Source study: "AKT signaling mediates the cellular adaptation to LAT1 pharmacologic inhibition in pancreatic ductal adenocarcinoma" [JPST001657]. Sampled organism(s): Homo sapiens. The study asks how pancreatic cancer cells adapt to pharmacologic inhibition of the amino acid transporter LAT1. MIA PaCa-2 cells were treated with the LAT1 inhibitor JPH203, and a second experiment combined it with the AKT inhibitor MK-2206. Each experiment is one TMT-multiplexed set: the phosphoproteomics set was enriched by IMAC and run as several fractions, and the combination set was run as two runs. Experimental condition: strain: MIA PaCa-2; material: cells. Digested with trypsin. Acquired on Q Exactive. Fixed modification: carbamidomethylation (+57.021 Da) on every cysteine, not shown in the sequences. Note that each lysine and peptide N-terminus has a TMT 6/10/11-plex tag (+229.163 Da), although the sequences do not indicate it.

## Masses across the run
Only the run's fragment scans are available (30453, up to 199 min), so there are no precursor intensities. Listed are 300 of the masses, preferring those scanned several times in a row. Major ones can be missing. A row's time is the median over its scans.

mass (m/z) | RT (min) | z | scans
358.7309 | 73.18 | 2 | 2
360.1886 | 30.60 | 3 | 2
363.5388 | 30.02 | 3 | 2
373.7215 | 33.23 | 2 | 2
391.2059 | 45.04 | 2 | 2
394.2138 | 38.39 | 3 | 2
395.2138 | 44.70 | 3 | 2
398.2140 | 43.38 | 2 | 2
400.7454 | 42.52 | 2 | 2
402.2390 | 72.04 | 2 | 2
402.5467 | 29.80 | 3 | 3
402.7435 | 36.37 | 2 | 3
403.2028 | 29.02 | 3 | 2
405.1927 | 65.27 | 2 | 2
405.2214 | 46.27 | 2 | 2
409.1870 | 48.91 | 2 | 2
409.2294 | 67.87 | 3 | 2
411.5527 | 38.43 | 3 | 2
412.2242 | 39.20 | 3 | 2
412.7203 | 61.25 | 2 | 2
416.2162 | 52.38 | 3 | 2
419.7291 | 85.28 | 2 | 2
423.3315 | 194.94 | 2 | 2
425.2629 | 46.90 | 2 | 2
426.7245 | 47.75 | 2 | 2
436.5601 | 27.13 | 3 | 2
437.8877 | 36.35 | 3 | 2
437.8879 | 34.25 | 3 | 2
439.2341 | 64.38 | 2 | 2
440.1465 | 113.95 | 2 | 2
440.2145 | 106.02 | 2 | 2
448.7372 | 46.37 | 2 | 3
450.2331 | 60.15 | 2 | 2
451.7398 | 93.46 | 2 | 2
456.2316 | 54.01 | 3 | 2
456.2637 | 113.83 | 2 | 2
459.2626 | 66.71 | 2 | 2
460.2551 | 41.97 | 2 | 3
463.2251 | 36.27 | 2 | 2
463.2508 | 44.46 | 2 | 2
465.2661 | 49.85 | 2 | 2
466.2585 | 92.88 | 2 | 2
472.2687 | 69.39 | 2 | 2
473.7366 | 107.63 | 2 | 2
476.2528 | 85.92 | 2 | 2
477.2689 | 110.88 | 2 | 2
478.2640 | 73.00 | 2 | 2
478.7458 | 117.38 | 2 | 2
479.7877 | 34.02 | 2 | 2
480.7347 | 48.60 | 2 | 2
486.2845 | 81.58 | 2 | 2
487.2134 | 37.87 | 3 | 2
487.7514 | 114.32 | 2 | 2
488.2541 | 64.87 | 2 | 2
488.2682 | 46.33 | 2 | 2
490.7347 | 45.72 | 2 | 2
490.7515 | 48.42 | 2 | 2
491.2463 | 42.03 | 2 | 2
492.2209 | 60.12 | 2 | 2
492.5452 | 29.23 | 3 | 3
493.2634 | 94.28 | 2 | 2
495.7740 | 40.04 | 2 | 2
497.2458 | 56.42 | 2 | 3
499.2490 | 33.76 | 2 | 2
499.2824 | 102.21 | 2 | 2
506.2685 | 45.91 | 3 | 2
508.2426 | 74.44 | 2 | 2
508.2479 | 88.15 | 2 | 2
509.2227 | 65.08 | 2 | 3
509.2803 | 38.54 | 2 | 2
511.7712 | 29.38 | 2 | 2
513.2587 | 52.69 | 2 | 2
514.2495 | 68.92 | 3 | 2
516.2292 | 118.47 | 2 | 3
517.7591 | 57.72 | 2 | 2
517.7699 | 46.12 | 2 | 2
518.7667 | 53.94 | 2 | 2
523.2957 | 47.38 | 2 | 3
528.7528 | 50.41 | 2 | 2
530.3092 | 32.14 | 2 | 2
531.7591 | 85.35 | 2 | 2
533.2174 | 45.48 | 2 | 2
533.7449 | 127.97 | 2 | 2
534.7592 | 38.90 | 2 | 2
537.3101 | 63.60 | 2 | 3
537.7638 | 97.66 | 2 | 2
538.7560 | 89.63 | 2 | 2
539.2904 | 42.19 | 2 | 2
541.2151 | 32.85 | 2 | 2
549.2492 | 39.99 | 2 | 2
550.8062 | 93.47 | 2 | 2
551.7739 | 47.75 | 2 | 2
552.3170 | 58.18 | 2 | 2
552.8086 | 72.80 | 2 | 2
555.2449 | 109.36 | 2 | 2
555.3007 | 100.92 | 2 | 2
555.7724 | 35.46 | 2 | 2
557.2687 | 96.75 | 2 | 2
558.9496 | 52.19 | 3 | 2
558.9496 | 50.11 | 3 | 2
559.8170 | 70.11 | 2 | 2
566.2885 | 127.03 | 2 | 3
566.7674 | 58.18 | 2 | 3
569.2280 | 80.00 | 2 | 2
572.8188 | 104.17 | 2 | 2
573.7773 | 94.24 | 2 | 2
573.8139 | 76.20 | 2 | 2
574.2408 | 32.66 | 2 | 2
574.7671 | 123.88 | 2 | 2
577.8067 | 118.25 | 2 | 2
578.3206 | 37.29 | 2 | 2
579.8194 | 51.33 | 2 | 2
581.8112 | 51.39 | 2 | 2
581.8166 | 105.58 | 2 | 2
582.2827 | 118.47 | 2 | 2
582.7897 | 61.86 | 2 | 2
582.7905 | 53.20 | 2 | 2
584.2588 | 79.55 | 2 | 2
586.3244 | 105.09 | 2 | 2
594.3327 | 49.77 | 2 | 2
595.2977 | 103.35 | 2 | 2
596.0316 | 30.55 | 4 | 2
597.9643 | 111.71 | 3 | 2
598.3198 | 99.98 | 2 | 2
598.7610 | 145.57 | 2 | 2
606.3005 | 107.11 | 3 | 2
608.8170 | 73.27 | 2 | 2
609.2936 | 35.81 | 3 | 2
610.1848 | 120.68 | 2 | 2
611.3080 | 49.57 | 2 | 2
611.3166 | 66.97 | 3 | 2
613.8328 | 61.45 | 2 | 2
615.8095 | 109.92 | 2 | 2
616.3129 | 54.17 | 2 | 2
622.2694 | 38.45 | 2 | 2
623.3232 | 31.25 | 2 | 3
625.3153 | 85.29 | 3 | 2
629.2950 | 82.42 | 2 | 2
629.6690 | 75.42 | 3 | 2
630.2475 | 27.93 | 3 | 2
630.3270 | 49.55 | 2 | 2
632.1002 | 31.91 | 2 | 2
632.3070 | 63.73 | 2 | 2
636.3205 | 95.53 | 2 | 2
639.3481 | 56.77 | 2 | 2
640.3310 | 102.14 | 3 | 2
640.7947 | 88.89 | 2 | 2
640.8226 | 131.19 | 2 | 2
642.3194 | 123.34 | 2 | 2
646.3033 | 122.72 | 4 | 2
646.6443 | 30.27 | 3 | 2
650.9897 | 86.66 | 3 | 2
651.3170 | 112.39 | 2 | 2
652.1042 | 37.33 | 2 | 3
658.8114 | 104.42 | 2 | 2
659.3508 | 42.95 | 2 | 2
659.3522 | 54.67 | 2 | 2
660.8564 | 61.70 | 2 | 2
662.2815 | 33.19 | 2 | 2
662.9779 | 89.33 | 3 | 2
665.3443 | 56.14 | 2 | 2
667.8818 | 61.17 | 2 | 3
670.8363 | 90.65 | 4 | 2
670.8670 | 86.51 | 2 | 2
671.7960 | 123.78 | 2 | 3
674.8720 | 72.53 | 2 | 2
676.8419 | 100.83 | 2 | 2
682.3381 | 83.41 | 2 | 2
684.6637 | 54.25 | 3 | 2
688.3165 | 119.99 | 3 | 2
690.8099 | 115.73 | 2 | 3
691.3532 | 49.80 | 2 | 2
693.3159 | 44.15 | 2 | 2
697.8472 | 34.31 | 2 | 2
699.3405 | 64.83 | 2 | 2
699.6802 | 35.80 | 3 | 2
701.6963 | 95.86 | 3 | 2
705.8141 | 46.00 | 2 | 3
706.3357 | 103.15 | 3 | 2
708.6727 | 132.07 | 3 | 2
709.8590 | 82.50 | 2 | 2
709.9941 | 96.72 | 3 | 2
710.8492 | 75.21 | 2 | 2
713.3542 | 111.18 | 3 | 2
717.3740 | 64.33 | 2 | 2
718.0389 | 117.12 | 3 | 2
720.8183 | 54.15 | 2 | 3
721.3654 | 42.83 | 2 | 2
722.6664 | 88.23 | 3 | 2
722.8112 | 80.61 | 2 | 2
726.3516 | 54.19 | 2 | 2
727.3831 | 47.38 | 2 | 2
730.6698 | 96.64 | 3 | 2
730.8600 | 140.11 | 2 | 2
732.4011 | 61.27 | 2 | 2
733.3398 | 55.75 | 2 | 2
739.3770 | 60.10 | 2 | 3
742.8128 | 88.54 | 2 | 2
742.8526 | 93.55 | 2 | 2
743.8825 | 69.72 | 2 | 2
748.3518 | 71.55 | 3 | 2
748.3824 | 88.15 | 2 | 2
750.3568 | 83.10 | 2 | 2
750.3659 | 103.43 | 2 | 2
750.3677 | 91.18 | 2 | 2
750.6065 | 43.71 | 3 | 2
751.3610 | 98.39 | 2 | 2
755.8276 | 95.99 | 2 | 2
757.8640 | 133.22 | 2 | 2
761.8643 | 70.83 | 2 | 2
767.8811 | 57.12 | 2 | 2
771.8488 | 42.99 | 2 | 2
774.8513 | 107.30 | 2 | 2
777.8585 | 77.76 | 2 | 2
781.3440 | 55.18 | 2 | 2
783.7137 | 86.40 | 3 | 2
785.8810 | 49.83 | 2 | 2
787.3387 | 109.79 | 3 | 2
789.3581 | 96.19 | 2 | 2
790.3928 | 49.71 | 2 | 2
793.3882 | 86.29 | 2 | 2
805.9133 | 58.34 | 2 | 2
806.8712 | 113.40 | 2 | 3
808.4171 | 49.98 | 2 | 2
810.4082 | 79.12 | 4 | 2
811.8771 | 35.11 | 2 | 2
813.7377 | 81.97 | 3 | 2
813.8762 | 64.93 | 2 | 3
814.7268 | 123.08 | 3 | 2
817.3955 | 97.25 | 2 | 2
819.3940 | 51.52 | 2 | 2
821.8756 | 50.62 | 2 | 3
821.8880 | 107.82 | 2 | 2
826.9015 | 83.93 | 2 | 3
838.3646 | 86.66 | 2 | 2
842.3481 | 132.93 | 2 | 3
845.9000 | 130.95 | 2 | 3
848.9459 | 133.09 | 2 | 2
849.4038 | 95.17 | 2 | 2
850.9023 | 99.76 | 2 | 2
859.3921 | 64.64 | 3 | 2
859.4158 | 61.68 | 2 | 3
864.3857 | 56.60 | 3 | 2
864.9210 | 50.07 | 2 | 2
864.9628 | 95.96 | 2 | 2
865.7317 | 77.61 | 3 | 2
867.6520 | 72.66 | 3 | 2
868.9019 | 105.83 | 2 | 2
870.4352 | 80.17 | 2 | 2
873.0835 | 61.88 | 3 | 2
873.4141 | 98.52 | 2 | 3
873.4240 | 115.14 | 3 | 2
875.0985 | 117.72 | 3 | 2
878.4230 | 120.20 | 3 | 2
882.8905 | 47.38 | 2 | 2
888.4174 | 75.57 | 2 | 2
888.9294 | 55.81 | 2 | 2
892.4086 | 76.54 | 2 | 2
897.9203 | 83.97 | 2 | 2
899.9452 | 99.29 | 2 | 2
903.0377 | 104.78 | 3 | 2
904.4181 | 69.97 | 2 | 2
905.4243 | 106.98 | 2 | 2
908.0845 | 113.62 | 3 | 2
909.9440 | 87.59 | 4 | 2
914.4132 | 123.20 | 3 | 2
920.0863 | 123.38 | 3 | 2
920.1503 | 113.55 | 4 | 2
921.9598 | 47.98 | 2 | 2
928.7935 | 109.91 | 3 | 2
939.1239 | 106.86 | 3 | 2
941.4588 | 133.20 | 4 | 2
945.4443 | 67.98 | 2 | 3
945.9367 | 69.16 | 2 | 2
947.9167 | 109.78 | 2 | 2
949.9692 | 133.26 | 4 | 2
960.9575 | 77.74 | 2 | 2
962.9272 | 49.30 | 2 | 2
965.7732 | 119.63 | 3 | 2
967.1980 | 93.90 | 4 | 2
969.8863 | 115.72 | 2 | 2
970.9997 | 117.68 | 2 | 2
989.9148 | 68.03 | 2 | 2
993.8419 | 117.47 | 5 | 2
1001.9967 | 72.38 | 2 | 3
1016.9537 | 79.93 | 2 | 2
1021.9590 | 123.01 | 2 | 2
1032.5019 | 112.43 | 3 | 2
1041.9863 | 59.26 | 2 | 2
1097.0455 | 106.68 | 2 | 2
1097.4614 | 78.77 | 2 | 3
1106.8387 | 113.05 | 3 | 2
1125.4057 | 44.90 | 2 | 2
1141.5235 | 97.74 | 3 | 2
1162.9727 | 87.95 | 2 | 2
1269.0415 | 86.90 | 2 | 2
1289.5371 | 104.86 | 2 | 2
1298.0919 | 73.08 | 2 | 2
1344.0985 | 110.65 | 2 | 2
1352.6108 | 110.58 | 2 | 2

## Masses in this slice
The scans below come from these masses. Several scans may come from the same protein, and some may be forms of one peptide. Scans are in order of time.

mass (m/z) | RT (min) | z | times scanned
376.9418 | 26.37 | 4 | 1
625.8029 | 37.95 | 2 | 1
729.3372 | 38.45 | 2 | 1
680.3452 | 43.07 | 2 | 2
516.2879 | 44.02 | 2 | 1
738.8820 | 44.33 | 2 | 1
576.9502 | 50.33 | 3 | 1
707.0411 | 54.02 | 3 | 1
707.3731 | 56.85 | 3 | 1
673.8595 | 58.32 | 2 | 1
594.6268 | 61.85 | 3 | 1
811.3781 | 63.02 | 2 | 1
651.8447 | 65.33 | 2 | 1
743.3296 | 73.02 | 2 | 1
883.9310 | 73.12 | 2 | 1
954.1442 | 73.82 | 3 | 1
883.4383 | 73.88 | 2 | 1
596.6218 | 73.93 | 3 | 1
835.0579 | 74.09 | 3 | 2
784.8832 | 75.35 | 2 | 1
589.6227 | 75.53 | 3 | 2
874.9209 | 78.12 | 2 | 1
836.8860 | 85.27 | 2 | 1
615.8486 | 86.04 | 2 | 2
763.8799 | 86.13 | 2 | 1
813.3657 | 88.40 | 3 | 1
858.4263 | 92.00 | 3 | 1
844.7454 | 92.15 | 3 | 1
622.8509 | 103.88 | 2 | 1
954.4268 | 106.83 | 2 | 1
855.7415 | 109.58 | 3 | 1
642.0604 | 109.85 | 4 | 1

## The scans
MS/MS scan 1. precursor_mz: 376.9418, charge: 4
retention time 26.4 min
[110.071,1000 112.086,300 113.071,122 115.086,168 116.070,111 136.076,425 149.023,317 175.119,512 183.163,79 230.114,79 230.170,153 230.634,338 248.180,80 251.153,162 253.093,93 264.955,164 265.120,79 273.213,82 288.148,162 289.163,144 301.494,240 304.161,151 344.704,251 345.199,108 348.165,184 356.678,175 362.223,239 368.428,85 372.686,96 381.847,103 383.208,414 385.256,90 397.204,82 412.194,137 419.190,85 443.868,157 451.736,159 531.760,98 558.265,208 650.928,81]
Labelled peaks: {"110.071": "H immonium", "175.119": "y(1)", "136.076": "Y immonium", "230.634": "y(3)++", "112.086": "R-NH3 immonium", "558.265": "y(4)-NH3", "348.165": "y(5)-NH3++", "356.678": "y(5)++", "288.148": "y(4)++", "251.153": "b(2)++", "230.170": "tag ion", "304.161": "y(2)", "412.194": "y(6)-H2O++", "345.199": "b(1)", "372.686": "p-NH3++++", "253.093": "internal HD", "397.204": "b(4)++"}
Rank 1: DRYEHDRER
P(correct): 0.99

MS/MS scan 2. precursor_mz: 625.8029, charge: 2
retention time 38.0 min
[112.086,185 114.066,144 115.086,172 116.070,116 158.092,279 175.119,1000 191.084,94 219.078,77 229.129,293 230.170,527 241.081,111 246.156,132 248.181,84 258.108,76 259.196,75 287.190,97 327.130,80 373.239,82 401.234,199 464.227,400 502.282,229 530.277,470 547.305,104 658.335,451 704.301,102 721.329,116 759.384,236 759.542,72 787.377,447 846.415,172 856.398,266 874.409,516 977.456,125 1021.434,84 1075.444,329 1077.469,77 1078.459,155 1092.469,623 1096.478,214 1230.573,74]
Labelled peaks: {"175.119": "y(1)", "230.170": "tag ion", "874.409": "b(6)", "530.277": "b(3)", "658.335": "b(4)", "787.377": "b(5)", "464.227": "y(4)", "229.129": "y(2)-NH3", "158.092": "y(1)-NH3", "856.398": "b(6)-H2O", "759.384": "a(5)", "502.282": "a(3)", "401.234": "b(2)", "112.086": "R-NH3 immonium", "846.415": "a(6)", "246.156": "y(2)", "721.329": "y(6)", "704.301": "y(6)-NH3", "287.190": "b(1)", "191.084": "internal SM-CO", "373.239": "a(2)", "219.078": "internal SM", "258.108": "internal EQ", "259.196": "a(1)"}
Rank 1: GNEQESMAR
P(correct): 0.99

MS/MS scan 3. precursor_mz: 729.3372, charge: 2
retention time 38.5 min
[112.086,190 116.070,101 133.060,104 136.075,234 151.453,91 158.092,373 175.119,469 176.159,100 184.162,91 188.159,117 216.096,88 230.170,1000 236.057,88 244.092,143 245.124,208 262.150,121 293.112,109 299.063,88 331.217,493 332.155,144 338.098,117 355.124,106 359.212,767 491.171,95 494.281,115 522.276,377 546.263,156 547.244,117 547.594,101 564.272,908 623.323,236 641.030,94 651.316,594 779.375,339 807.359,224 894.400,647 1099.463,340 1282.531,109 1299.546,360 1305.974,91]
Labelled peaks: {"230.170": "tag ion", "564.272": "y(5)", "359.212": "b(1)", "894.400": "b(5)", "651.316": "b(3)", "331.217": "a(1)", "175.119": "y(1)", "522.276": "b(2)", "158.092": "y(1)-NH3", "1099.463": "y(9)", "779.375": "b(4)", "623.323": "a(3)", "136.075": "Y immonium", "807.359": "y(7)", "245.124": "y(2)-NH3", "112.086": "R-NH3 immonium", "546.263": "y(5)-H2O", "332.155": "y(3)-NH3", "244.092": "internal QD", "262.150": "y(2)", "547.244": "y(5)-NH3", "494.281": "a(2)", "293.112": "internal YE", "216.096": "internal QS"}
Rank 1: EYEQDQSSSR
P(correct): 0.99

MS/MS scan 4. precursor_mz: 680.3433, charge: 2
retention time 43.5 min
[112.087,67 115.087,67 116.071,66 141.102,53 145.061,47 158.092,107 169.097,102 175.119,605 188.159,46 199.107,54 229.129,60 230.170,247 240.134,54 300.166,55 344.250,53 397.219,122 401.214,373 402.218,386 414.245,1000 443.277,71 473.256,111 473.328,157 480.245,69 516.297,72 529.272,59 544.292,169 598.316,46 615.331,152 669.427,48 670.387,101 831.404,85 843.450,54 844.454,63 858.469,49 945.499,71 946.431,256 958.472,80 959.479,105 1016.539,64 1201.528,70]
Labelled peaks: {"414.245": "y(4)", "175.119": "y(1)", "402.218": "b(2)", "946.431": "b(8)", "230.170": "tag ion", "544.292": "b(4)", "615.331": "b(5)", "397.219": "y(4)-NH3", "473.256": "b(3)", "158.092": "y(1)-NH3", "169.097": "internal PA", "831.404": "b(7)", "516.297": "a(4)", "112.087": "R-NH3 immonium", "229.129": "y(2)-NH3", "529.272": "y(5)", "300.166": "y(3)-NH3", "240.134": "internal PAA", "141.102": "internal PA-CO"}
Rank 1: GDAAATDDPAAR
P(correct): 0.90

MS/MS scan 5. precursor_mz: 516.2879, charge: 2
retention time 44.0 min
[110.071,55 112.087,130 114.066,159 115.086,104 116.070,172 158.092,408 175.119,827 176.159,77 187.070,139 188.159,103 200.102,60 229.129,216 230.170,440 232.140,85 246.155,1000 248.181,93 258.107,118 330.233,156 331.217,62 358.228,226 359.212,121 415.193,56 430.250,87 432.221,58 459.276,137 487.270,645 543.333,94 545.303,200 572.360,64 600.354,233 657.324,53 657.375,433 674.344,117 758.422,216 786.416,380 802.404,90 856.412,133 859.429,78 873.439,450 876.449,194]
Labelled peaks: {"246.155": "y(2)", "175.119": "y(1)", "487.270": "b(2)", "230.170": "tag ion", "657.375": "b(4)", "158.092": "y(1)-NH3", "786.416": "b(5)", "600.354": "b(3)", "358.228": "b(1)", "229.129": "y(2)-NH3", "758.422": "a(5)", "545.303": "y(5)", "330.233": "a(1)", "187.070": "internal GE", "459.276": "a(2)", "112.087": "R-NH3 immonium", "258.107": "internal GEA", "674.344": "y(6)", "572.360": "a(3)", "432.221": "y(4)", "415.193": "y(4)-NH3", "657.324": "y(6)-NH3"}
Rank 1: QELGEAR
P(correct): 0.60
Competing matches: EQLGEAR (confidence 0.15); EQLADAR (confidence 0.10)

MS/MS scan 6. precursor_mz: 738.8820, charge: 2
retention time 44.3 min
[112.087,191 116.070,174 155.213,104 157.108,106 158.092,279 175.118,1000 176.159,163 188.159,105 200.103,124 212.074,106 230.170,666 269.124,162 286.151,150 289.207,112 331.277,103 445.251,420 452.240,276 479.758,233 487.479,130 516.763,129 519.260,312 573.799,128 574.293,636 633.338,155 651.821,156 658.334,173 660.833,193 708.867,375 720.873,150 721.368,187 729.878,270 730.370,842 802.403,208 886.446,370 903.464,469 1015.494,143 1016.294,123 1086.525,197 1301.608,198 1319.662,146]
Labelled peaks: {"175.118": "y(1)", "730.370": "p-NH3++", "230.170": "tag ion", "574.293": "y(5)", "903.464": "b(6)", "445.251": "y(4)", "886.446": "b(6)-NH3", "519.260": "b(3)", "158.092": "y(1)-NH3", "452.240": "b(6)++", "729.878": "p-H2O++", "479.758": "y(8)++", "802.403": "y(7)", "1086.525": "b(8)-NH3", "112.087": "R-NH3 immonium", "658.334": "b(4)-NH3", "651.821": "b(10)++", "286.151": "y(2)-NH3", "1015.494": "b(7)-NH3", "516.763": "b(7)++", "200.103": "internal AQ", "289.207": "a(1)", "157.108": "y(1)-H2O"}
Rank 1: SSDRLDEAAQR
P(correct): 0.95

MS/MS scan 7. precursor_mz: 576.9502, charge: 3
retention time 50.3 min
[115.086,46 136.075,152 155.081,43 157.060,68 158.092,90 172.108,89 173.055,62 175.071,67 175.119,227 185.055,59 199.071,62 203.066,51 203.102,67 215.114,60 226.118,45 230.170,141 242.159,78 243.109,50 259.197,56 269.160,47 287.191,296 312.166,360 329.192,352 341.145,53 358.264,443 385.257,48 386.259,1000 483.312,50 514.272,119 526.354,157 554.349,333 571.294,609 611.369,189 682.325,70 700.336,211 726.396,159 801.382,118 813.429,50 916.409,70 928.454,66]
Labelled peaks: {"386.259": "b(2)", "571.294": "y(6)", "358.264": "a(2)", "312.166": "y(3)-NH3", "329.192": "y(3)", "554.349": "b(4)", "287.191": "b(1)", "175.119": "y(1)", "700.336": "y(7)", "611.369": "b(5)", "726.396": "b(6)", "526.354": "a(4)", "230.170": "tag ion", "514.272": "y(5)", "801.382": "y(8)", "158.092": "y(1)-NH3", "916.409": "y(9)", "682.325": "y(7)-H2O", "175.071": "internal N(deam)S-CO", "928.454": "b(8)", "173.055": "internal GN(deam)", "215.114": "y(2)-NH3", "185.055": "internal N(deam)S-H2O", "259.197": "a(1)", "341.145": "internal PAGN(deam)", "203.066": "internal N(deam)S", "243.109": "internal GGQ", "483.312": "b(3)", "813.429": "b(7)", "226.118": "internal QP", "155.081": "internal PG"}
Rank 1: GVPAGN(deam)SDTEGGQPGR
P(correct): 0.99

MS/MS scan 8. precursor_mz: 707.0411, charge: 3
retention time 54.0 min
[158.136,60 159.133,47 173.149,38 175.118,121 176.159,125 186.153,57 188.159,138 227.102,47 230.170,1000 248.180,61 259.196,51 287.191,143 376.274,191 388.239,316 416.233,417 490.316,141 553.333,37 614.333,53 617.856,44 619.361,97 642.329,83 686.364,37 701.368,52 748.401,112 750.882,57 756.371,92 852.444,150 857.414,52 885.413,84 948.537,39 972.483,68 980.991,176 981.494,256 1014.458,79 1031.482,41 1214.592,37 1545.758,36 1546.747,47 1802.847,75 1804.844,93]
Labelled peaks: {"230.170": "tag ion", "416.233": "b(2)", "388.239": "a(2)", "376.274": "y(1)", "852.444": "y(10)++", "287.191": "b(1)", "490.316": "y(2)", "748.401": "y(4)", "619.361": "y(3)", "756.371": "b(5)", "885.413": "b(6)", "642.329": "b(4)", "1014.458": "b(7)", "750.882": "b(9)++", "614.333": "a(4)", "857.414": "a(6)", "701.368": "p-NH3+++", "259.196": "a(1)", "227.102": "internal EP", "617.856": "y(6)++", "686.364": "b(8)++", "553.333": "y(5)++"}
Rank 1: GEPENEEKEENK
P(correct): 0.99

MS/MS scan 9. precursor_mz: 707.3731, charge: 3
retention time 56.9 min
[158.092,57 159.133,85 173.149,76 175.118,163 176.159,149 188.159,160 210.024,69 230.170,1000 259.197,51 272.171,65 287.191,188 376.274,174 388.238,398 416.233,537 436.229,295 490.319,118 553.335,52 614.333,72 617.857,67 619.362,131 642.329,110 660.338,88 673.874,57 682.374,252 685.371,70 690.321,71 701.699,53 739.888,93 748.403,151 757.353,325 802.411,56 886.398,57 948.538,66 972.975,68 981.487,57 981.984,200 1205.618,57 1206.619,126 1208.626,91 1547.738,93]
Relative to scan 8, this peptide measures about 1.00 Da heavier. Shared peaks include that scan's b(2), b(4), y(1), y(2), y(3), y(4), y(5)++ and y(6)++. Shifted by that mass: that scan's b(5) to 757.353, b(6) to 886.398.
Labelled peaks: {"230.170": "tag ion", "416.233": "b(2)", "388.238": "a(2)", "757.353": "b(5)", "682.374": "y(7)++", "287.191": "b(1)", "376.274": "y(1)", "748.403": "y(4)", "619.362": "y(3)", "490.319": "y(2)", "642.329": "b(4)", "739.888": "y(8)++", "614.333": "a(4)", "617.857": "y(6)++", "886.398": "b(6)", "701.699": "p-NH3+++", "553.335": "y(5)++", "259.197": "a(1)"}
Rank 1: GEPEN(deam)EEKEENK
P(correct): 0.99

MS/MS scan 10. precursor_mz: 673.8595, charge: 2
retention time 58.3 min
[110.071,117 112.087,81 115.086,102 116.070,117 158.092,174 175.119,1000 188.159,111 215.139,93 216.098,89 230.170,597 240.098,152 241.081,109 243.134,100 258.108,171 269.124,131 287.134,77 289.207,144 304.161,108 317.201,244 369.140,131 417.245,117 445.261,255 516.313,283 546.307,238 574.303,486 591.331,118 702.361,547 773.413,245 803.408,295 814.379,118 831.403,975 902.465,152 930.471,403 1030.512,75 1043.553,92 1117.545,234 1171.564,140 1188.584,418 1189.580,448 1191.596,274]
Labelled peaks: {"175.119": "y(1)", "831.403": "b(5)", "230.170": "tag ion", "702.361": "b(4)", "574.303": "b(3)", "930.471": "b(6)", "803.408": "a(5)", "516.313": "y(4)", "445.261": "b(2)", "773.413": "y(6)", "317.201": "b(1)", "546.307": "a(3)", "158.092": "y(1)-NH3", "258.108": "internal QE", "240.098": "internal QE-H2O", "289.207": "a(1)", "814.379": "b(5)-NH3", "417.245": "y(3)", "304.161": "y(2)", "243.134": "internal LE", "215.139": "internal LE-CO", "1043.553": "b(7)", "112.087": "R-NH3 immonium", "287.134": "y(2)-NH3", "1030.512": "y(8)"}
Rank 1: SQEQEVLER
P(correct): 0.99

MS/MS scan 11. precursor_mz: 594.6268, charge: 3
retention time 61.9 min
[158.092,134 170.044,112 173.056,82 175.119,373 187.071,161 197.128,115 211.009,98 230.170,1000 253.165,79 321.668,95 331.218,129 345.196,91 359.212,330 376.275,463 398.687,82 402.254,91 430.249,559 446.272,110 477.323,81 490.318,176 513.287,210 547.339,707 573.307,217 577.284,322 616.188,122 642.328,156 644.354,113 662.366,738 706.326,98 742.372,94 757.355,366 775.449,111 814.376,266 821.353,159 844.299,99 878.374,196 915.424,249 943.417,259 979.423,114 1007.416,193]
Labelled peaks: {"230.170": "tag ion", "662.366": "y(4)", "547.339": "y(3)", "430.249": "b(2)", "376.275": "y(1)", "757.355": "b(5)-CH4SO", "359.212": "b(1)", "577.284": "b(3)", "814.376": "b(6)-CH4SO", "943.417": "b(7)-CH4SO", "513.287": "b(3)-CH4SO", "878.374": "b(6)", "1007.416": "b(7)", "490.318": "y(2)", "187.071": "internal GE", "821.353": "b(5)", "642.328": "b(4)-CH4SO", "331.218": "a(1)", "979.423": "a(7)", "644.354": "y(4)-H2O", "775.449": "y(5)", "706.326": "b(4)", "402.254": "a(2)", "173.056": "internal DG"}
Rank 1: EAM(ox)EDGEIDGNK
P(correct): 0.99

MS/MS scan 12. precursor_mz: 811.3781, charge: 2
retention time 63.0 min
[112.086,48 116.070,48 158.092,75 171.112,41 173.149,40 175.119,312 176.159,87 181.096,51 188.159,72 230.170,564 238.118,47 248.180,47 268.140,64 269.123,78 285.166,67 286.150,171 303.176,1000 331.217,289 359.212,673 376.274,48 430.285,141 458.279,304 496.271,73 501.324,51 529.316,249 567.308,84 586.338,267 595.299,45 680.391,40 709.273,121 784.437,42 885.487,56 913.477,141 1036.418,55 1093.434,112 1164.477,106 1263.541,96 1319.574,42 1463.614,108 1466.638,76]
Labelled peaks: {"303.176": "y(2)", "359.212": "b(1)", "230.170": "tag ion", "175.119": "y(1)", "458.279": "b(2)", "331.217": "a(1)", "586.338": "b(4)", "529.316": "b(3)", "286.150": "y(2)-NH3", "913.477": "b(7)", "430.285": "a(2)", "709.273": "y(5)", "1093.434": "y(9)", "1164.477": "y(10)", "1263.541": "y(11)", "158.092": "y(1)-NH3", "285.166": "y(2)-H2O", "885.487": "a(7)", "1036.418": "y(8)", "501.324": "a(3)", "112.086": "R-NH3 immonium", "784.437": "b(6)", "1319.574": "b(10)", "171.112": "internal VA"}
Rank 1: EVAGPTEMCDQR
P(correct): 0.99

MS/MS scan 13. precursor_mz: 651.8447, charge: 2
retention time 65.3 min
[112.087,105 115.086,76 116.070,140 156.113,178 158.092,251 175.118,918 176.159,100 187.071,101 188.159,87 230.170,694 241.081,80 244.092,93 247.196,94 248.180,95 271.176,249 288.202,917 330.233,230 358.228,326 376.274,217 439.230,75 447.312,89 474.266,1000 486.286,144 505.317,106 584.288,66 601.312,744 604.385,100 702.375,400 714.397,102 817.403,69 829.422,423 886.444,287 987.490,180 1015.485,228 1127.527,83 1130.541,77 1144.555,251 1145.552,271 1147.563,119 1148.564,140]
Labelled peaks: {"474.266": "y(4)", "175.118": "y(1)", "288.202": "y(2)", "601.312": "b(3)", "230.170": "tag ion", "829.422": "b(5)", "702.375": "y(6)", "358.228": "b(1)", "886.444": "b(6)", "158.092": "y(1)-NH3", "271.176": "y(2)-NH3", "330.233": "a(1)", "1015.485": "b(7)", "987.490": "a(7)", "486.286": "b(2)", "112.087": "R-NH3 immonium", "714.397": "b(4)", "187.071": "internal GE", "244.092": "internal QD", "817.403": "y(7)", "584.288": "b(3)-NH3"}
Rank 1: QQDLDGELR
P(correct): 0.99

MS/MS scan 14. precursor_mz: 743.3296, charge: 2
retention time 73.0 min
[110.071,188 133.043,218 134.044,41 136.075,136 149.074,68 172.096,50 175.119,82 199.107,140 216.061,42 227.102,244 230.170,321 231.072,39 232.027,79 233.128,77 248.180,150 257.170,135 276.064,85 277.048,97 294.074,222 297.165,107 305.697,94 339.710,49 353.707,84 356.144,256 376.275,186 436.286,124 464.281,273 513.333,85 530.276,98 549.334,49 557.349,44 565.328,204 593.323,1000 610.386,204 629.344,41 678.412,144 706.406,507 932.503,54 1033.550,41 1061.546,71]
Labelled peaks: {"593.323": "b(3)", "706.406": "b(4)", "230.170": "tag ion", "464.281": "b(2)", "356.144": "internal PEE", "227.102": "internal PE", "294.074": "y(2)", "133.043": "C(cam) immonium", "565.328": "a(3)", "110.071": "H immonium", "678.412": "a(4)", "199.107": "internal PE-CO", "436.286": "a(2)", "276.064": "y(2)-H2O", "1061.546": "b(7)", "932.503": "b(6)", "1033.550": "a(7)", "134.044": "y(1)"}
Rank 1: PHEIPEEMCD
P(correct): 0.99

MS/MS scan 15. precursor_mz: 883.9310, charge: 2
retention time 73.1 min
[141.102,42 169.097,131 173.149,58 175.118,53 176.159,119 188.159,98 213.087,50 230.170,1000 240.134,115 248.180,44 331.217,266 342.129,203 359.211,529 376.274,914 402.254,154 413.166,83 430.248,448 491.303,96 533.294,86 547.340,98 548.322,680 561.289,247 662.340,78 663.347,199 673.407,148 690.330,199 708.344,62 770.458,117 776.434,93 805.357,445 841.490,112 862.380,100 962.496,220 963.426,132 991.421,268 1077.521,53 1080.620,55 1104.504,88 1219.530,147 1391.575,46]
Against scan 11, the neutral mass is about 15.01 Da lighter. Recurring here: that scan's b(1), b(2) and y(1).
Labelled peaks: {"230.170": "tag ion", "376.274": "y(1)", "548.322": "y(3)", "359.211": "b(1)", "430.248": "b(2)", "805.357": "b(5)", "991.421": "b(7)", "331.217": "a(1)", "561.289": "b(3)", "962.496": "y(7)", "690.330": "b(4)", "663.347": "y(4)", "402.254": "a(2)", "1219.530": "b(9)", "963.426": "a(7)", "862.380": "b(6)", "491.303": "y(2)", "776.434": "y(5)", "1104.504": "b(8)", "533.294": "a(3)", "662.340": "a(4)", "1077.521": "y(8)", "1391.575": "b(11)"}
Rank 1: EAMEDGEIDGN(deam)K
P(correct): 0.99

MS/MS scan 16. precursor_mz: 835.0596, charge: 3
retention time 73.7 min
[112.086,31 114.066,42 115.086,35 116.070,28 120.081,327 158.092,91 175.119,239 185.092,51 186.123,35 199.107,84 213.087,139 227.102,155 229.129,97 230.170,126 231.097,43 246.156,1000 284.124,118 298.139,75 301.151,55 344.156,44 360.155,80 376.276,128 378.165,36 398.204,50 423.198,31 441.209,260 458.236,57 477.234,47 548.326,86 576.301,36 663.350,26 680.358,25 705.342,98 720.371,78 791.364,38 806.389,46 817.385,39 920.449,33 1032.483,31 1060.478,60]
Labelled peaks: {"246.156": "y(2)++", "376.276": "y(1)", "230.170": "tag ion", "705.342": "b(4)", "548.326": "y(3)", "720.371": "y(5)", "298.139": "internal PEA", "1060.478": "b(7)", "477.234": "b(2)", "576.301": "b(3)", "920.449": "y(7)", "1032.483": "a(7)", "663.350": "y(4)"}
Rank 1: SCVEEPEPEPEAAEGDGDK
P(correct): 0.99

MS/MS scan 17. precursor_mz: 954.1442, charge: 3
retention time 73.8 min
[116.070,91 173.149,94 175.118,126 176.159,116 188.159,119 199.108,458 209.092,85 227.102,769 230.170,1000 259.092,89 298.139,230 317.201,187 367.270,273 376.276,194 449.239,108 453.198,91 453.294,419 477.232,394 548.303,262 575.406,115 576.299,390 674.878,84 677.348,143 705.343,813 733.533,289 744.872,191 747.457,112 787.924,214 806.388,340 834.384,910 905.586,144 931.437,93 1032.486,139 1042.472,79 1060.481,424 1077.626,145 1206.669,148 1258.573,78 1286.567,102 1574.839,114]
Compared with scan 16, this peptide measures about 357.25 Da heavier. Recurring here: that scan's b(2), b(3), b(4), b(7) and y(1). Moved by the same mass: scan 16's y(3) to 905.586 (y(4) here), y(5) to 1077.626 (y(6) here).
Labelled peaks: {"230.170": "tag ion", "834.384": "b(5)", "705.343": "b(4)", "227.102": "internal EP", "199.108": "internal EP-CO", "1060.481": "b(7)", "453.294": "y(4)++", "477.232": "b(2)", "576.299": "b(3)", "806.388": "a(5)", "733.533": "y(2)", "367.270": "y(2)++", "548.303": "a(3)", "298.139": "internal PEA", "787.924": "y(11)++", "376.276": "y(1)", "317.201": "b(1)", "1206.669": "y(7)", "1077.626": "y(6)", "905.586": "y(4)", "677.348": "a(4)", "1032.486": "a(7)", "1574.839": "y(11)", "449.239": "a(2)", "1286.567": "b(9)", "931.437": "b(6)", "453.198": "internal EPEP", "259.092": "internal EE", "209.092": "internal EP-H2O", "674.878": "y(9)++", "1042.472": "b(7)-H2O", "1258.573": "a(9)"}
Rank 1: SCVEEPEPEPEAAEGDGDKK
P(correct): 0.99

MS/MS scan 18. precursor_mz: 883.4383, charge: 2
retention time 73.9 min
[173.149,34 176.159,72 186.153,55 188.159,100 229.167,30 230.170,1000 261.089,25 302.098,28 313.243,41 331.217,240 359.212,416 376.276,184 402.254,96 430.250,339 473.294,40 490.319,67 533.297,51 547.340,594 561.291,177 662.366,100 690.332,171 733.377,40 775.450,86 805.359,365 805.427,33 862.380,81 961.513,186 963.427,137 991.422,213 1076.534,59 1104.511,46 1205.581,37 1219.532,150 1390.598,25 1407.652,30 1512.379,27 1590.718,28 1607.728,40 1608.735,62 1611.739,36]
Compared with scan 15, the neutral mass is about 0.99 Da lighter. Shared peaks include that scan's b(3), b(4), b(5), b(6), b(7), b(8), b(9) and y(1). Shifted by that mass: scan 15's b(11) to 1390.598, y(2) to 490.319, y(3) to 547.340, y(4) to 662.366, y(5) to 775.450.
Labelled peaks: {"230.170": "tag ion", "547.340": "y(3)", "359.212": "b(1)", "805.359": "b(5)", "430.250": "b(2)", "331.217": "a(1)", "991.422": "b(7)", "961.513": "y(7)", "376.276": "y(1)", "561.291": "b(3)", "690.332": "b(4)", "1219.532": "b(9)", "963.427": "a(7)", "662.366": "y(4)", "402.254": "a(2)", "775.450": "y(5)", "862.380": "b(6)", "490.319": "y(2)", "1076.534": "y(8)", "533.297": "a(3)", "1104.511": "b(8)", "473.294": "y(2)-NH3", "1205.581": "y(9)", "1407.652": "y(11)", "302.098": "internal EDG", "1390.598": "b(11)", "261.089": "internal ME"}
Rank 1: EAMEDGEIDGNK
P(correct): 0.99

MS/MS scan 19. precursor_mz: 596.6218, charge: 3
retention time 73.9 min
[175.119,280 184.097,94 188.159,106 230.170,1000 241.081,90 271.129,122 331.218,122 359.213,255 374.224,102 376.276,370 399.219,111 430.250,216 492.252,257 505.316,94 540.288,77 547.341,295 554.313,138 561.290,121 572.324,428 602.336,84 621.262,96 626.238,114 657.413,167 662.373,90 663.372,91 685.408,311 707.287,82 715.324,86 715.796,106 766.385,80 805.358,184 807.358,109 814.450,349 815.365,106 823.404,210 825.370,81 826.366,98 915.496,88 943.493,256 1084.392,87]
Against scan 18, this peptide measures about 21.98 Da heavier. Shared peaks include scan 18's b(1), b(2), b(3), b(5), y(1), y(3) and y(4).
Labelled peaks: {"230.170": "tag ion", "376.276": "y(1)", "547.341": "y(3)", "492.252": "y(7)++", "359.213": "b(1)", "430.250": "b(2)", "805.358": "b(5)", "331.218": "a(1)", "561.290": "b(3)", "662.373": "y(4)", "715.324": "y(11)++"}
Rank 1: EAMEDGEIDGNK plus a sodium ion in place of a proton (+21.982 Da), site not determined
P(correct): 0.90

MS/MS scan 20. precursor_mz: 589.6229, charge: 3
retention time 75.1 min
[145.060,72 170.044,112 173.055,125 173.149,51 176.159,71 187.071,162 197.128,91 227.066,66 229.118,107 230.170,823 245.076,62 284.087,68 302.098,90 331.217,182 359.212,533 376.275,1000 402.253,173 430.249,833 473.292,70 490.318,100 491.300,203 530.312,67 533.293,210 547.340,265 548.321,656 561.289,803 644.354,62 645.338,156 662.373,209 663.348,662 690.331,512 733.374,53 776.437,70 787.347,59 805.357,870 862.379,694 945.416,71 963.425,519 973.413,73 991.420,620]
Same neutral mass as scan 15, in a different charge state, but 2 min later. Shared peaks include scan 15's b(5), b(6), b(7), y(1), y(2), y(3), y(4) and y(5).
Labelled peaks: {"376.275": "y(1)", "805.357": "b(5)", "430.249": "b(2)", "230.170": "tag ion", "561.289": "b(3)", "862.379": "b(6)", "663.348": "y(4)", "548.321": "y(3)", "991.420": "b(7)", "359.212": "b(1)", "963.425": "a(7)", "690.331": "b(4)", "533.293": "a(3)", "491.300": "y(2)", "331.217": "a(1)", "402.253": "a(2)", "187.071": "internal GE", "645.338": "y(4)-H2O", "173.055": "internal DG", "229.118": "internal ID", "302.098": "internal EDG", "973.413": "b(7)-H2O", "145.060": "internal DG-CO", "776.437": "y(5)", "473.292": "y(2)-H2O", "284.087": "internal EDG-H2O", "530.312": "y(3)-H2O", "227.066": "internal ED-H2O", "245.076": "internal ED", "787.347": "b(5)-H2O"}
Rank 1: EAMEDGEIDGN(deam)K
P(correct): 0.95

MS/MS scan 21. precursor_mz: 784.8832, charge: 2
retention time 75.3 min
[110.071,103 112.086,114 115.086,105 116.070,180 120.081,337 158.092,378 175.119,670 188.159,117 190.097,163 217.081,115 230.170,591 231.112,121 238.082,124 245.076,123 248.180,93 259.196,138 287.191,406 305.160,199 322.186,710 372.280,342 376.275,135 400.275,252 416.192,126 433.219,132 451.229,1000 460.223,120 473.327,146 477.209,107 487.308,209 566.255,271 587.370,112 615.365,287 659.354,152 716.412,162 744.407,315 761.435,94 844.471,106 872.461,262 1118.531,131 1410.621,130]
Labelled peaks: {"451.229": "y(3)", "322.186": "y(2)", "175.119": "y(1)", "230.170": "tag ion", "287.191": "b(1)", "158.092": "y(1)-NH3", "372.280": "a(2)", "120.081": "F immonium", "744.407": "b(5)", "615.365": "b(4)", "566.255": "y(4)", "872.461": "b(6)", "400.275": "b(2)", "487.308": "b(3)", "305.160": "y(2)-NH3", "716.412": "a(5)", "259.196": "a(1)", "433.219": "y(3)-H2O", "1118.531": "b(8)", "245.076": "internal N(deam)E", "217.081": "internal N(deam)E-CO", "112.086": "R-NH3 immonium", "587.370": "a(4)", "844.471": "a(6)"}
Rank 1: GISQEQMN(deam)EFR
P(correct): 0.99

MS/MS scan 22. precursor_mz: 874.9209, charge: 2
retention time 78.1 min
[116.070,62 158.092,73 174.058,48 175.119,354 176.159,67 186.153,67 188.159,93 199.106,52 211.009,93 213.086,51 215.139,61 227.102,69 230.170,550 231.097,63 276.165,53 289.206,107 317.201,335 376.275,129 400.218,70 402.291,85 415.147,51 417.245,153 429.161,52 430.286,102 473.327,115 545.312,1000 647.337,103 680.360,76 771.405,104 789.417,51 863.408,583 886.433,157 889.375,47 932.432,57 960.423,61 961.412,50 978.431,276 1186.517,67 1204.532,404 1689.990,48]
Labelled peaks: {"545.312": "b(3)", "863.408": "y(7)", "230.170": "tag ion", "1204.532": "y(10)", "175.119": "y(1)", "317.201": "b(1)", "978.431": "y(8)", "886.433": "b(6)", "417.245": "y(3)", "289.206": "a(1)", "771.405": "b(5)", "647.337": "y(5)", "430.286": "b(2)", "402.291": "a(2)", "158.092": "y(1)-NH3", "400.218": "y(3)-NH3", "227.102": "internal PE", "1186.517": "b(9)-NH3", "231.097": "internal ET", "960.423": "y(8)-H2O", "199.106": "internal PE-CO", "429.161": "internal PEN(deam)S", "213.086": "internal DP", "961.412": "y(8)-NH3"}
Rank 1: SLDPEN(deam)SETELER
P(correct): 0.99

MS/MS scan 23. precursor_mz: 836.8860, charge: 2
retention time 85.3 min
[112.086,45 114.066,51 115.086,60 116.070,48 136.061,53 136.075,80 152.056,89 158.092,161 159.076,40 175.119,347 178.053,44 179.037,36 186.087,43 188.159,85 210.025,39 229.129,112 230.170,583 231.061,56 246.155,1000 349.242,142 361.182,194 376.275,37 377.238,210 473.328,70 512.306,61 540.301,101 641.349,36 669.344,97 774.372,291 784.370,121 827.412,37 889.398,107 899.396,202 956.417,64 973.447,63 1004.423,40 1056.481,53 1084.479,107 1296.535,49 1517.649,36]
Labelled peaks: {"246.155": "y(2)", "230.170": "tag ion", "175.119": "y(1)", "774.372": "y(7)", "377.238": "b(1)", "899.396": "b(5)", "361.182": "y(3)", "158.092": "y(1)-NH3", "349.242": "a(1)", "784.370": "b(4)", "229.129": "y(2)-NH3", "889.398": "y(8)", "1084.479": "b(7)", "540.301": "b(2)", "669.344": "b(3)", "136.075": "Y immonium", "956.417": "b(6)", "512.306": "a(2)", "231.061": "internal DN(deam)", "1056.481": "a(7)", "1296.535": "y(11)", "112.086": "R-NH3 immonium", "186.087": "internal GQ", "1004.423": "y(9)", "641.349": "a(3)"}
Rank 1: FYEDN(deam)GQLDDAR
P(correct): 0.99

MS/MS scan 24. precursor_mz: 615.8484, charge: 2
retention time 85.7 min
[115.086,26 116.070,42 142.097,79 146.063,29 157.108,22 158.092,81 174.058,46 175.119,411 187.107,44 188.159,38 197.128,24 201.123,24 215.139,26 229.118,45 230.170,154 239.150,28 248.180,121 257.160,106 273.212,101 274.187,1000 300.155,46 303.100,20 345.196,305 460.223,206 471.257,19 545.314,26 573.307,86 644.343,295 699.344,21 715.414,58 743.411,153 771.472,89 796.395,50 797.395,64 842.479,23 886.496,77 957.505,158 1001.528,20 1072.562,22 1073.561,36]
Labelled peaks: {"274.187": "y(2)", "175.119": "y(1)", "345.196": "b(1)", "644.343": "b(4)", "460.223": "b(2)", "957.505": "b(7)", "230.170": "tag ion", "743.411": "b(5)", "257.160": "y(2)-NH3", "771.472": "y(7)", "573.307": "b(3)", "158.092": "y(1)-NH3", "886.496": "y(8)", "715.414": "a(5)", "300.155": "internal DLA", "229.118": "internal DL", "545.314": "a(3)", "201.123": "internal DL-CO", "842.479": "b(6)", "157.108": "y(1)-H2O", "471.257": "y(4)-NH3"}
Rank 1: N(deam)DLAVVDVR
P(correct): 0.99

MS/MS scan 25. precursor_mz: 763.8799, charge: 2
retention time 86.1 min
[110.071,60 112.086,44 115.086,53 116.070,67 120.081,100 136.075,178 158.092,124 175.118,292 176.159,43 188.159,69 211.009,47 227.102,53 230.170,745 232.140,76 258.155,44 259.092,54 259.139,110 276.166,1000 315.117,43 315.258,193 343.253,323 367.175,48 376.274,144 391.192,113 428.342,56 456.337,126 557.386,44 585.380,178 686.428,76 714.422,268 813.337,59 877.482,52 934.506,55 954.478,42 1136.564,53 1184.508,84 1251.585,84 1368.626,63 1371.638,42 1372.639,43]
Labelled peaks: {"276.166": "y(2)", "230.170": "tag ion", "343.253": "b(1)", "175.118": "y(1)", "714.422": "b(4)", "315.258": "a(1)", "136.075": "Y immonium", "585.380": "b(3)", "456.337": "b(2)", "158.092": "y(1)-NH3", "391.192": "y(3)", "259.139": "y(2)-NH3", "1184.508": "y(10)", "1251.585": "b(9)", "686.428": "a(4)", "813.337": "y(7)", "428.342": "a(2)", "934.506": "b(6)", "259.092": "internal EE", "1136.564": "b(8)", "877.482": "b(5)", "258.155": "y(2)-H2O", "112.086": "R-NH3 immonium", "557.386": "a(3)"}
Rank 1: LLEEYGSDDTR
P(correct): 0.99

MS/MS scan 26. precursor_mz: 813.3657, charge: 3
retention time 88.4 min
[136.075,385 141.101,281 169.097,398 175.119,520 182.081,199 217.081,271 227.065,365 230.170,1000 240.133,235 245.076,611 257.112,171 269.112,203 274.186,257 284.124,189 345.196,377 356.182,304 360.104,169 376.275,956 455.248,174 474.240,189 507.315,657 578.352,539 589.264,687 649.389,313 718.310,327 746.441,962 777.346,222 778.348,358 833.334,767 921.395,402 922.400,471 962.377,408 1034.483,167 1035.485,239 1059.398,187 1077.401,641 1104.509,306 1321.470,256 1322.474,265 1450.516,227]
Labelled peaks: {"230.170": "tag ion", "746.441": "y(5)", "376.275": "y(1)", "833.334": "b(5)", "589.264": "b(3)", "507.315": "y(2)", "1077.401": "b(7)", "245.076": "internal ED", "578.352": "y(3)", "962.377": "b(6)", "169.097": "internal PA", "345.196": "b(1)", "227.065": "internal ED-H2O", "718.310": "b(4)", "649.389": "y(4)", "141.101": "internal PA-CO", "217.081": "internal ED-CO", "1322.474": "b(9) 13C", "1321.470": "b(9)", "240.133": "internal PAA", "1450.516": "b(10)", "474.240": "b(2)", "1059.398": "b(7)-H2O", "360.104": "internal DED"}
Rank 1: DEDEDEDEDEIEPAAMK
P(correct): 0.99

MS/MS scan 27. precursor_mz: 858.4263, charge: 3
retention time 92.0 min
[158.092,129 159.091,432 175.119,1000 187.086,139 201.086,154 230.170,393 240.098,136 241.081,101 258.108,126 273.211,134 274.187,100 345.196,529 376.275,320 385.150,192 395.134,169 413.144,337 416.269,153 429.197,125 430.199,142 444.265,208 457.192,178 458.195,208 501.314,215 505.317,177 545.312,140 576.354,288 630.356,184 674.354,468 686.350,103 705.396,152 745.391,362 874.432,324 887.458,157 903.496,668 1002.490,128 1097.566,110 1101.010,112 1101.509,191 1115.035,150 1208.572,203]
Labelled peaks: {"175.119": "y(1)", "345.196": "b(1)", "674.354": "b(4)", "230.170": "tag ion", "745.391": "b(5)", "874.432": "b(6)", "501.314": "y(4)", "444.265": "b(2)", "1101.509": "b(17)++ 13C", "630.356": "y(5)", "887.458": "y(7)", "201.086": "internal EA", "416.269": "a(2)", "1115.035": "y(19)++", "545.312": "b(3)", "240.098": "internal EQ-H2O", "158.092": "y(1)-NH3", "1002.490": "b(7)", "258.108": "internal EQ", "1101.010": "b(17)++", "1097.566": "y(9)-NH3", "686.350": "y(11)++", "274.187": "y(2)"}
Rank 1: DVTEAEQAEEQARQEEQVVR
P(correct): 0.99

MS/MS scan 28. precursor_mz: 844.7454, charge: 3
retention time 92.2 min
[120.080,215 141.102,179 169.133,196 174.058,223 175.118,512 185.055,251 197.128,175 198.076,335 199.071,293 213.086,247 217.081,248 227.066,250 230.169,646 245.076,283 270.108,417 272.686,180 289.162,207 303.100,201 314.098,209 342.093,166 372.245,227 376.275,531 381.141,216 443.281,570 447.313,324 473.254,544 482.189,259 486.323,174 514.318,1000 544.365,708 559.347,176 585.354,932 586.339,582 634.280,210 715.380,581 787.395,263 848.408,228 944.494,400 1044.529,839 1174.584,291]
Labelled peaks: {"1044.529": "y(9)", "230.169": "tag ion", "586.339": "b(4)", "715.380": "b(5)", "473.254": "b(3)", "175.118": "y(1)", "848.408": "y(7)", "634.280": "y(5)", "289.162": "y(2)"}
Rank 1: DGALESQDTENVPVTLSEENR
P(correct): 0.90

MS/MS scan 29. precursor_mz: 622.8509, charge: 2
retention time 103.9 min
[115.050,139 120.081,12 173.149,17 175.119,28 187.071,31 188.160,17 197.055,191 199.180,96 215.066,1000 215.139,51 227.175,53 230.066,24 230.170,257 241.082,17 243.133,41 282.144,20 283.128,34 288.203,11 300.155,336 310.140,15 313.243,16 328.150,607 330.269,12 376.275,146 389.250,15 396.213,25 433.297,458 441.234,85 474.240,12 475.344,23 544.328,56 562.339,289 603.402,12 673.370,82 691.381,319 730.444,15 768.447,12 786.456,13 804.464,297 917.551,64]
Labelled peaks: nothing assigned
Rank 1: not identified

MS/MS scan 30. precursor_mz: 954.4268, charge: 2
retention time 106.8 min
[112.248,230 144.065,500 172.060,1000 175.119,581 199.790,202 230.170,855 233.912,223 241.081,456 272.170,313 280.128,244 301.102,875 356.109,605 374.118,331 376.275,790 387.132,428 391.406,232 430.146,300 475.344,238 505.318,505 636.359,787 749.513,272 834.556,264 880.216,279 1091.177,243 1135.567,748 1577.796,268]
Labelled peaks: nothing assigned
Rank 1: unidentified

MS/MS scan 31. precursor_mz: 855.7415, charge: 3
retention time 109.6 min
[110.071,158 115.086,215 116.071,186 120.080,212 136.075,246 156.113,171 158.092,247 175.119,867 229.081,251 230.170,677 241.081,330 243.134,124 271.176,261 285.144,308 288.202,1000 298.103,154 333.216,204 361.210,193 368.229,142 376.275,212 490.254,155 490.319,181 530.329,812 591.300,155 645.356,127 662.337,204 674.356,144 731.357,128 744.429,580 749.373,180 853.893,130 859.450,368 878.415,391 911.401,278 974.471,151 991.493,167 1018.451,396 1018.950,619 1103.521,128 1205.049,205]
Labelled peaks: {"288.202": "y(2)", "175.119": "y(1)", "530.329": "y(4)", "230.170": "tag ion", "1018.950": "b(16)++ 13C", "744.429": "y(6)", "1018.451": "b(16)++", "878.415": "b(6)", "859.450": "y(7)", "911.401": "b(14)++", "271.176": "y(2)-NH3", "158.092": "y(1)-NH3", "333.216": "a(1)", "662.337": "b(4)", "361.210": "b(1)", "749.373": "b(5)", "991.493": "b(7)", "490.254": "b(2)", "591.300": "b(3)", "974.471": "y(8)", "853.893": "b(13)++", "1103.521": "y(9)", "731.357": "b(5)-H2O", "645.356": "y(5)", "243.134": "internal EL"}
Rank 1: METASELGREEEDDVDLELR
P(correct): 0.99

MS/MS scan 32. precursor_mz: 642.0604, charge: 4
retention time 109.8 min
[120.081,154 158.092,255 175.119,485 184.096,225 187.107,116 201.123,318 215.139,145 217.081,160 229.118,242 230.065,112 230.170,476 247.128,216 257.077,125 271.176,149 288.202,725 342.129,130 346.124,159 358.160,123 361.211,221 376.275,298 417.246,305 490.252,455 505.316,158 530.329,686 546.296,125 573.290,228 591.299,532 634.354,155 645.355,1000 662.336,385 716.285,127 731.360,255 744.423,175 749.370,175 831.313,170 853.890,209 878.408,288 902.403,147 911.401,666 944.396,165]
The same neutral mass as scan 31, at another charge and at about the same time. Shared peaks include that scan's b(6), b(13)++, b(14)++, y(1), y(2), y(4), y(5) and y(6).
Labelled peaks: {"645.355": "y(5)", "288.202": "y(2)", "530.329": "y(4)", "911.401": "b(14)++", "591.299": "b(3)", "175.119": "y(1)", "230.170": "tag ion", "490.252": "b(2)", "662.336": "b(4)", "201.123": "internal DL-CO", "417.246": "y(3)", "878.408": "b(6)", "158.092": "y(1)-NH3", "731.360": "b(5)-H2O", "229.118": "internal DL", "573.290": "b(3)-H2O", "361.211": "b(1)", "853.890": "b(13)++", "749.370": "b(5)", "744.423": "y(6)", "217.081": "internal SE", "271.176": "y(2)-NH3", "902.403": "b(14)-H2O++", "358.160": "internal DLE"}
Rank 1: METASELGREEEDDVDLELR
P(correct): 0.99

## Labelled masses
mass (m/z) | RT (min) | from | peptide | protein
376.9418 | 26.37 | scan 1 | DRYEHDRER | ZC3H13
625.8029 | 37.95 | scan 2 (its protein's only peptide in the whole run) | GNEQESMAR | SRP54 (rests on one peptide)
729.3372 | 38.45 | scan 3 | EYEQDQSSSR | ZC3H13
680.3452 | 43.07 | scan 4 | GDAAATDDPAAR | DPP9
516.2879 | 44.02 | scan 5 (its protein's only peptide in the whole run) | QELGEAR (uncertain) | PFDN6, if the peptide is right (rests on one peptide)
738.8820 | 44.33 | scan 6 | SSDRLDEAAQR | XAB2
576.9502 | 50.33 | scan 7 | GVPAGN(deam)SDTEGGQPGR | ACIN1
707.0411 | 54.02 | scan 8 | GEPENEEKEENK | HP1BP3
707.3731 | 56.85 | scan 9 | GEPEN(deam)EEKEENK | HP1BP3
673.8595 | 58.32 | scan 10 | SQEQEVLER | ACIN1
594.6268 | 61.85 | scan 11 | EAM(ox)EDGEIDGNK | NCL
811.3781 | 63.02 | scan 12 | EVAGPTEMCDQR | UTRN
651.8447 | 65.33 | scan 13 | QQDLDGELR | CDC5L
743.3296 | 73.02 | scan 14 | PHEIPEEMCD | XPO1
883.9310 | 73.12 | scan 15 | EAMEDGEIDGN(deam)K | NCL
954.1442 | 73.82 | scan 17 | SCVEEPEPEPEAAEGDGDKK | HDGF
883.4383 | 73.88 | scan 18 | EAMEDGEIDGNK | NCL
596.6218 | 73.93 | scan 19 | EAMEDGEIDGNK plus a sodium ion in place of a proton (+21.982 Da), site not determined | NCL
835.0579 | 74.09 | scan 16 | SCVEEPEPEPEAAEGDGDK | HDGF
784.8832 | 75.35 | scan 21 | GISQEQMN(deam)EFR | ACTN1
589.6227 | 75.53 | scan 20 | EAMEDGEIDGN(deam)K | NCL
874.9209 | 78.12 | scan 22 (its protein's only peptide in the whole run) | SLDPEN(deam)SETELER | SHTN1 (rests on one peptide)
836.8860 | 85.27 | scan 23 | FYEDN(deam)GQLDDAR | XAB2
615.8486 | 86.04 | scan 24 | N(deam)DLAVVDVR | NCL
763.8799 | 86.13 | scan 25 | LLEEYGSDDTR | UTRN
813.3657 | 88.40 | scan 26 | DEDEDEDEDEIEPAAMK | NCL
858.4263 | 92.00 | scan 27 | DVTEAEQAEEQARQEEQVVR | TBL3
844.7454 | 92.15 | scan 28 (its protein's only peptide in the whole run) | DGALESQDTENVPVTLSEENR | ABCC4 (rests on one peptide)
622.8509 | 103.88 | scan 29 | unknown | -
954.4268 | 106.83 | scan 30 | unknown | -
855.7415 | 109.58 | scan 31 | METASELGREEEDDVDLELR | XAB2
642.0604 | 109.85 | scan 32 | METASELGREEEDDVDLELR | XAB2

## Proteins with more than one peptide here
- Scans 1 and 3: 2 peptides of Zinc finger CCCH domain-containing protein 13 (ZC3H13, Q5T200). These scans cover residues 435-444 and 1303-1311 of its 1668 residues.
- Scans 6, 23, 31 and 32: 3 peptides of Pre-mRNA-splicing factor SYF1 (XAB2, Q9HCS7). These scans cover residues 189-199, 311-330 and 404-415 of its 855 residues.
- Scans 7 and 10: 2 peptides of Apoptotic chromatin condensation inducer in the nucleus (ACIN1, Q9UKV3). These scans cover residues 328-336 and 832-847 of its 1341 residues.
- Scans 11, 15, 18, 19, 20, 24 and 26: 3 peptides of Nucleolin (NCL, P19338). These scans cover residues 160-176, 334-342 and 628-639 of its 710 residues.
- Scans 12 and 25: 2 peptides of Utrophin (UTRN, P46939). These scans cover residues 2401-2411 and 2978-2989 of its 3433 residues.
- Scans 16 and 17: 2 peptides of Hepatoma-derived growth factor (HDGF, P51858). These scans cover residues 107-126 of its 240 residues.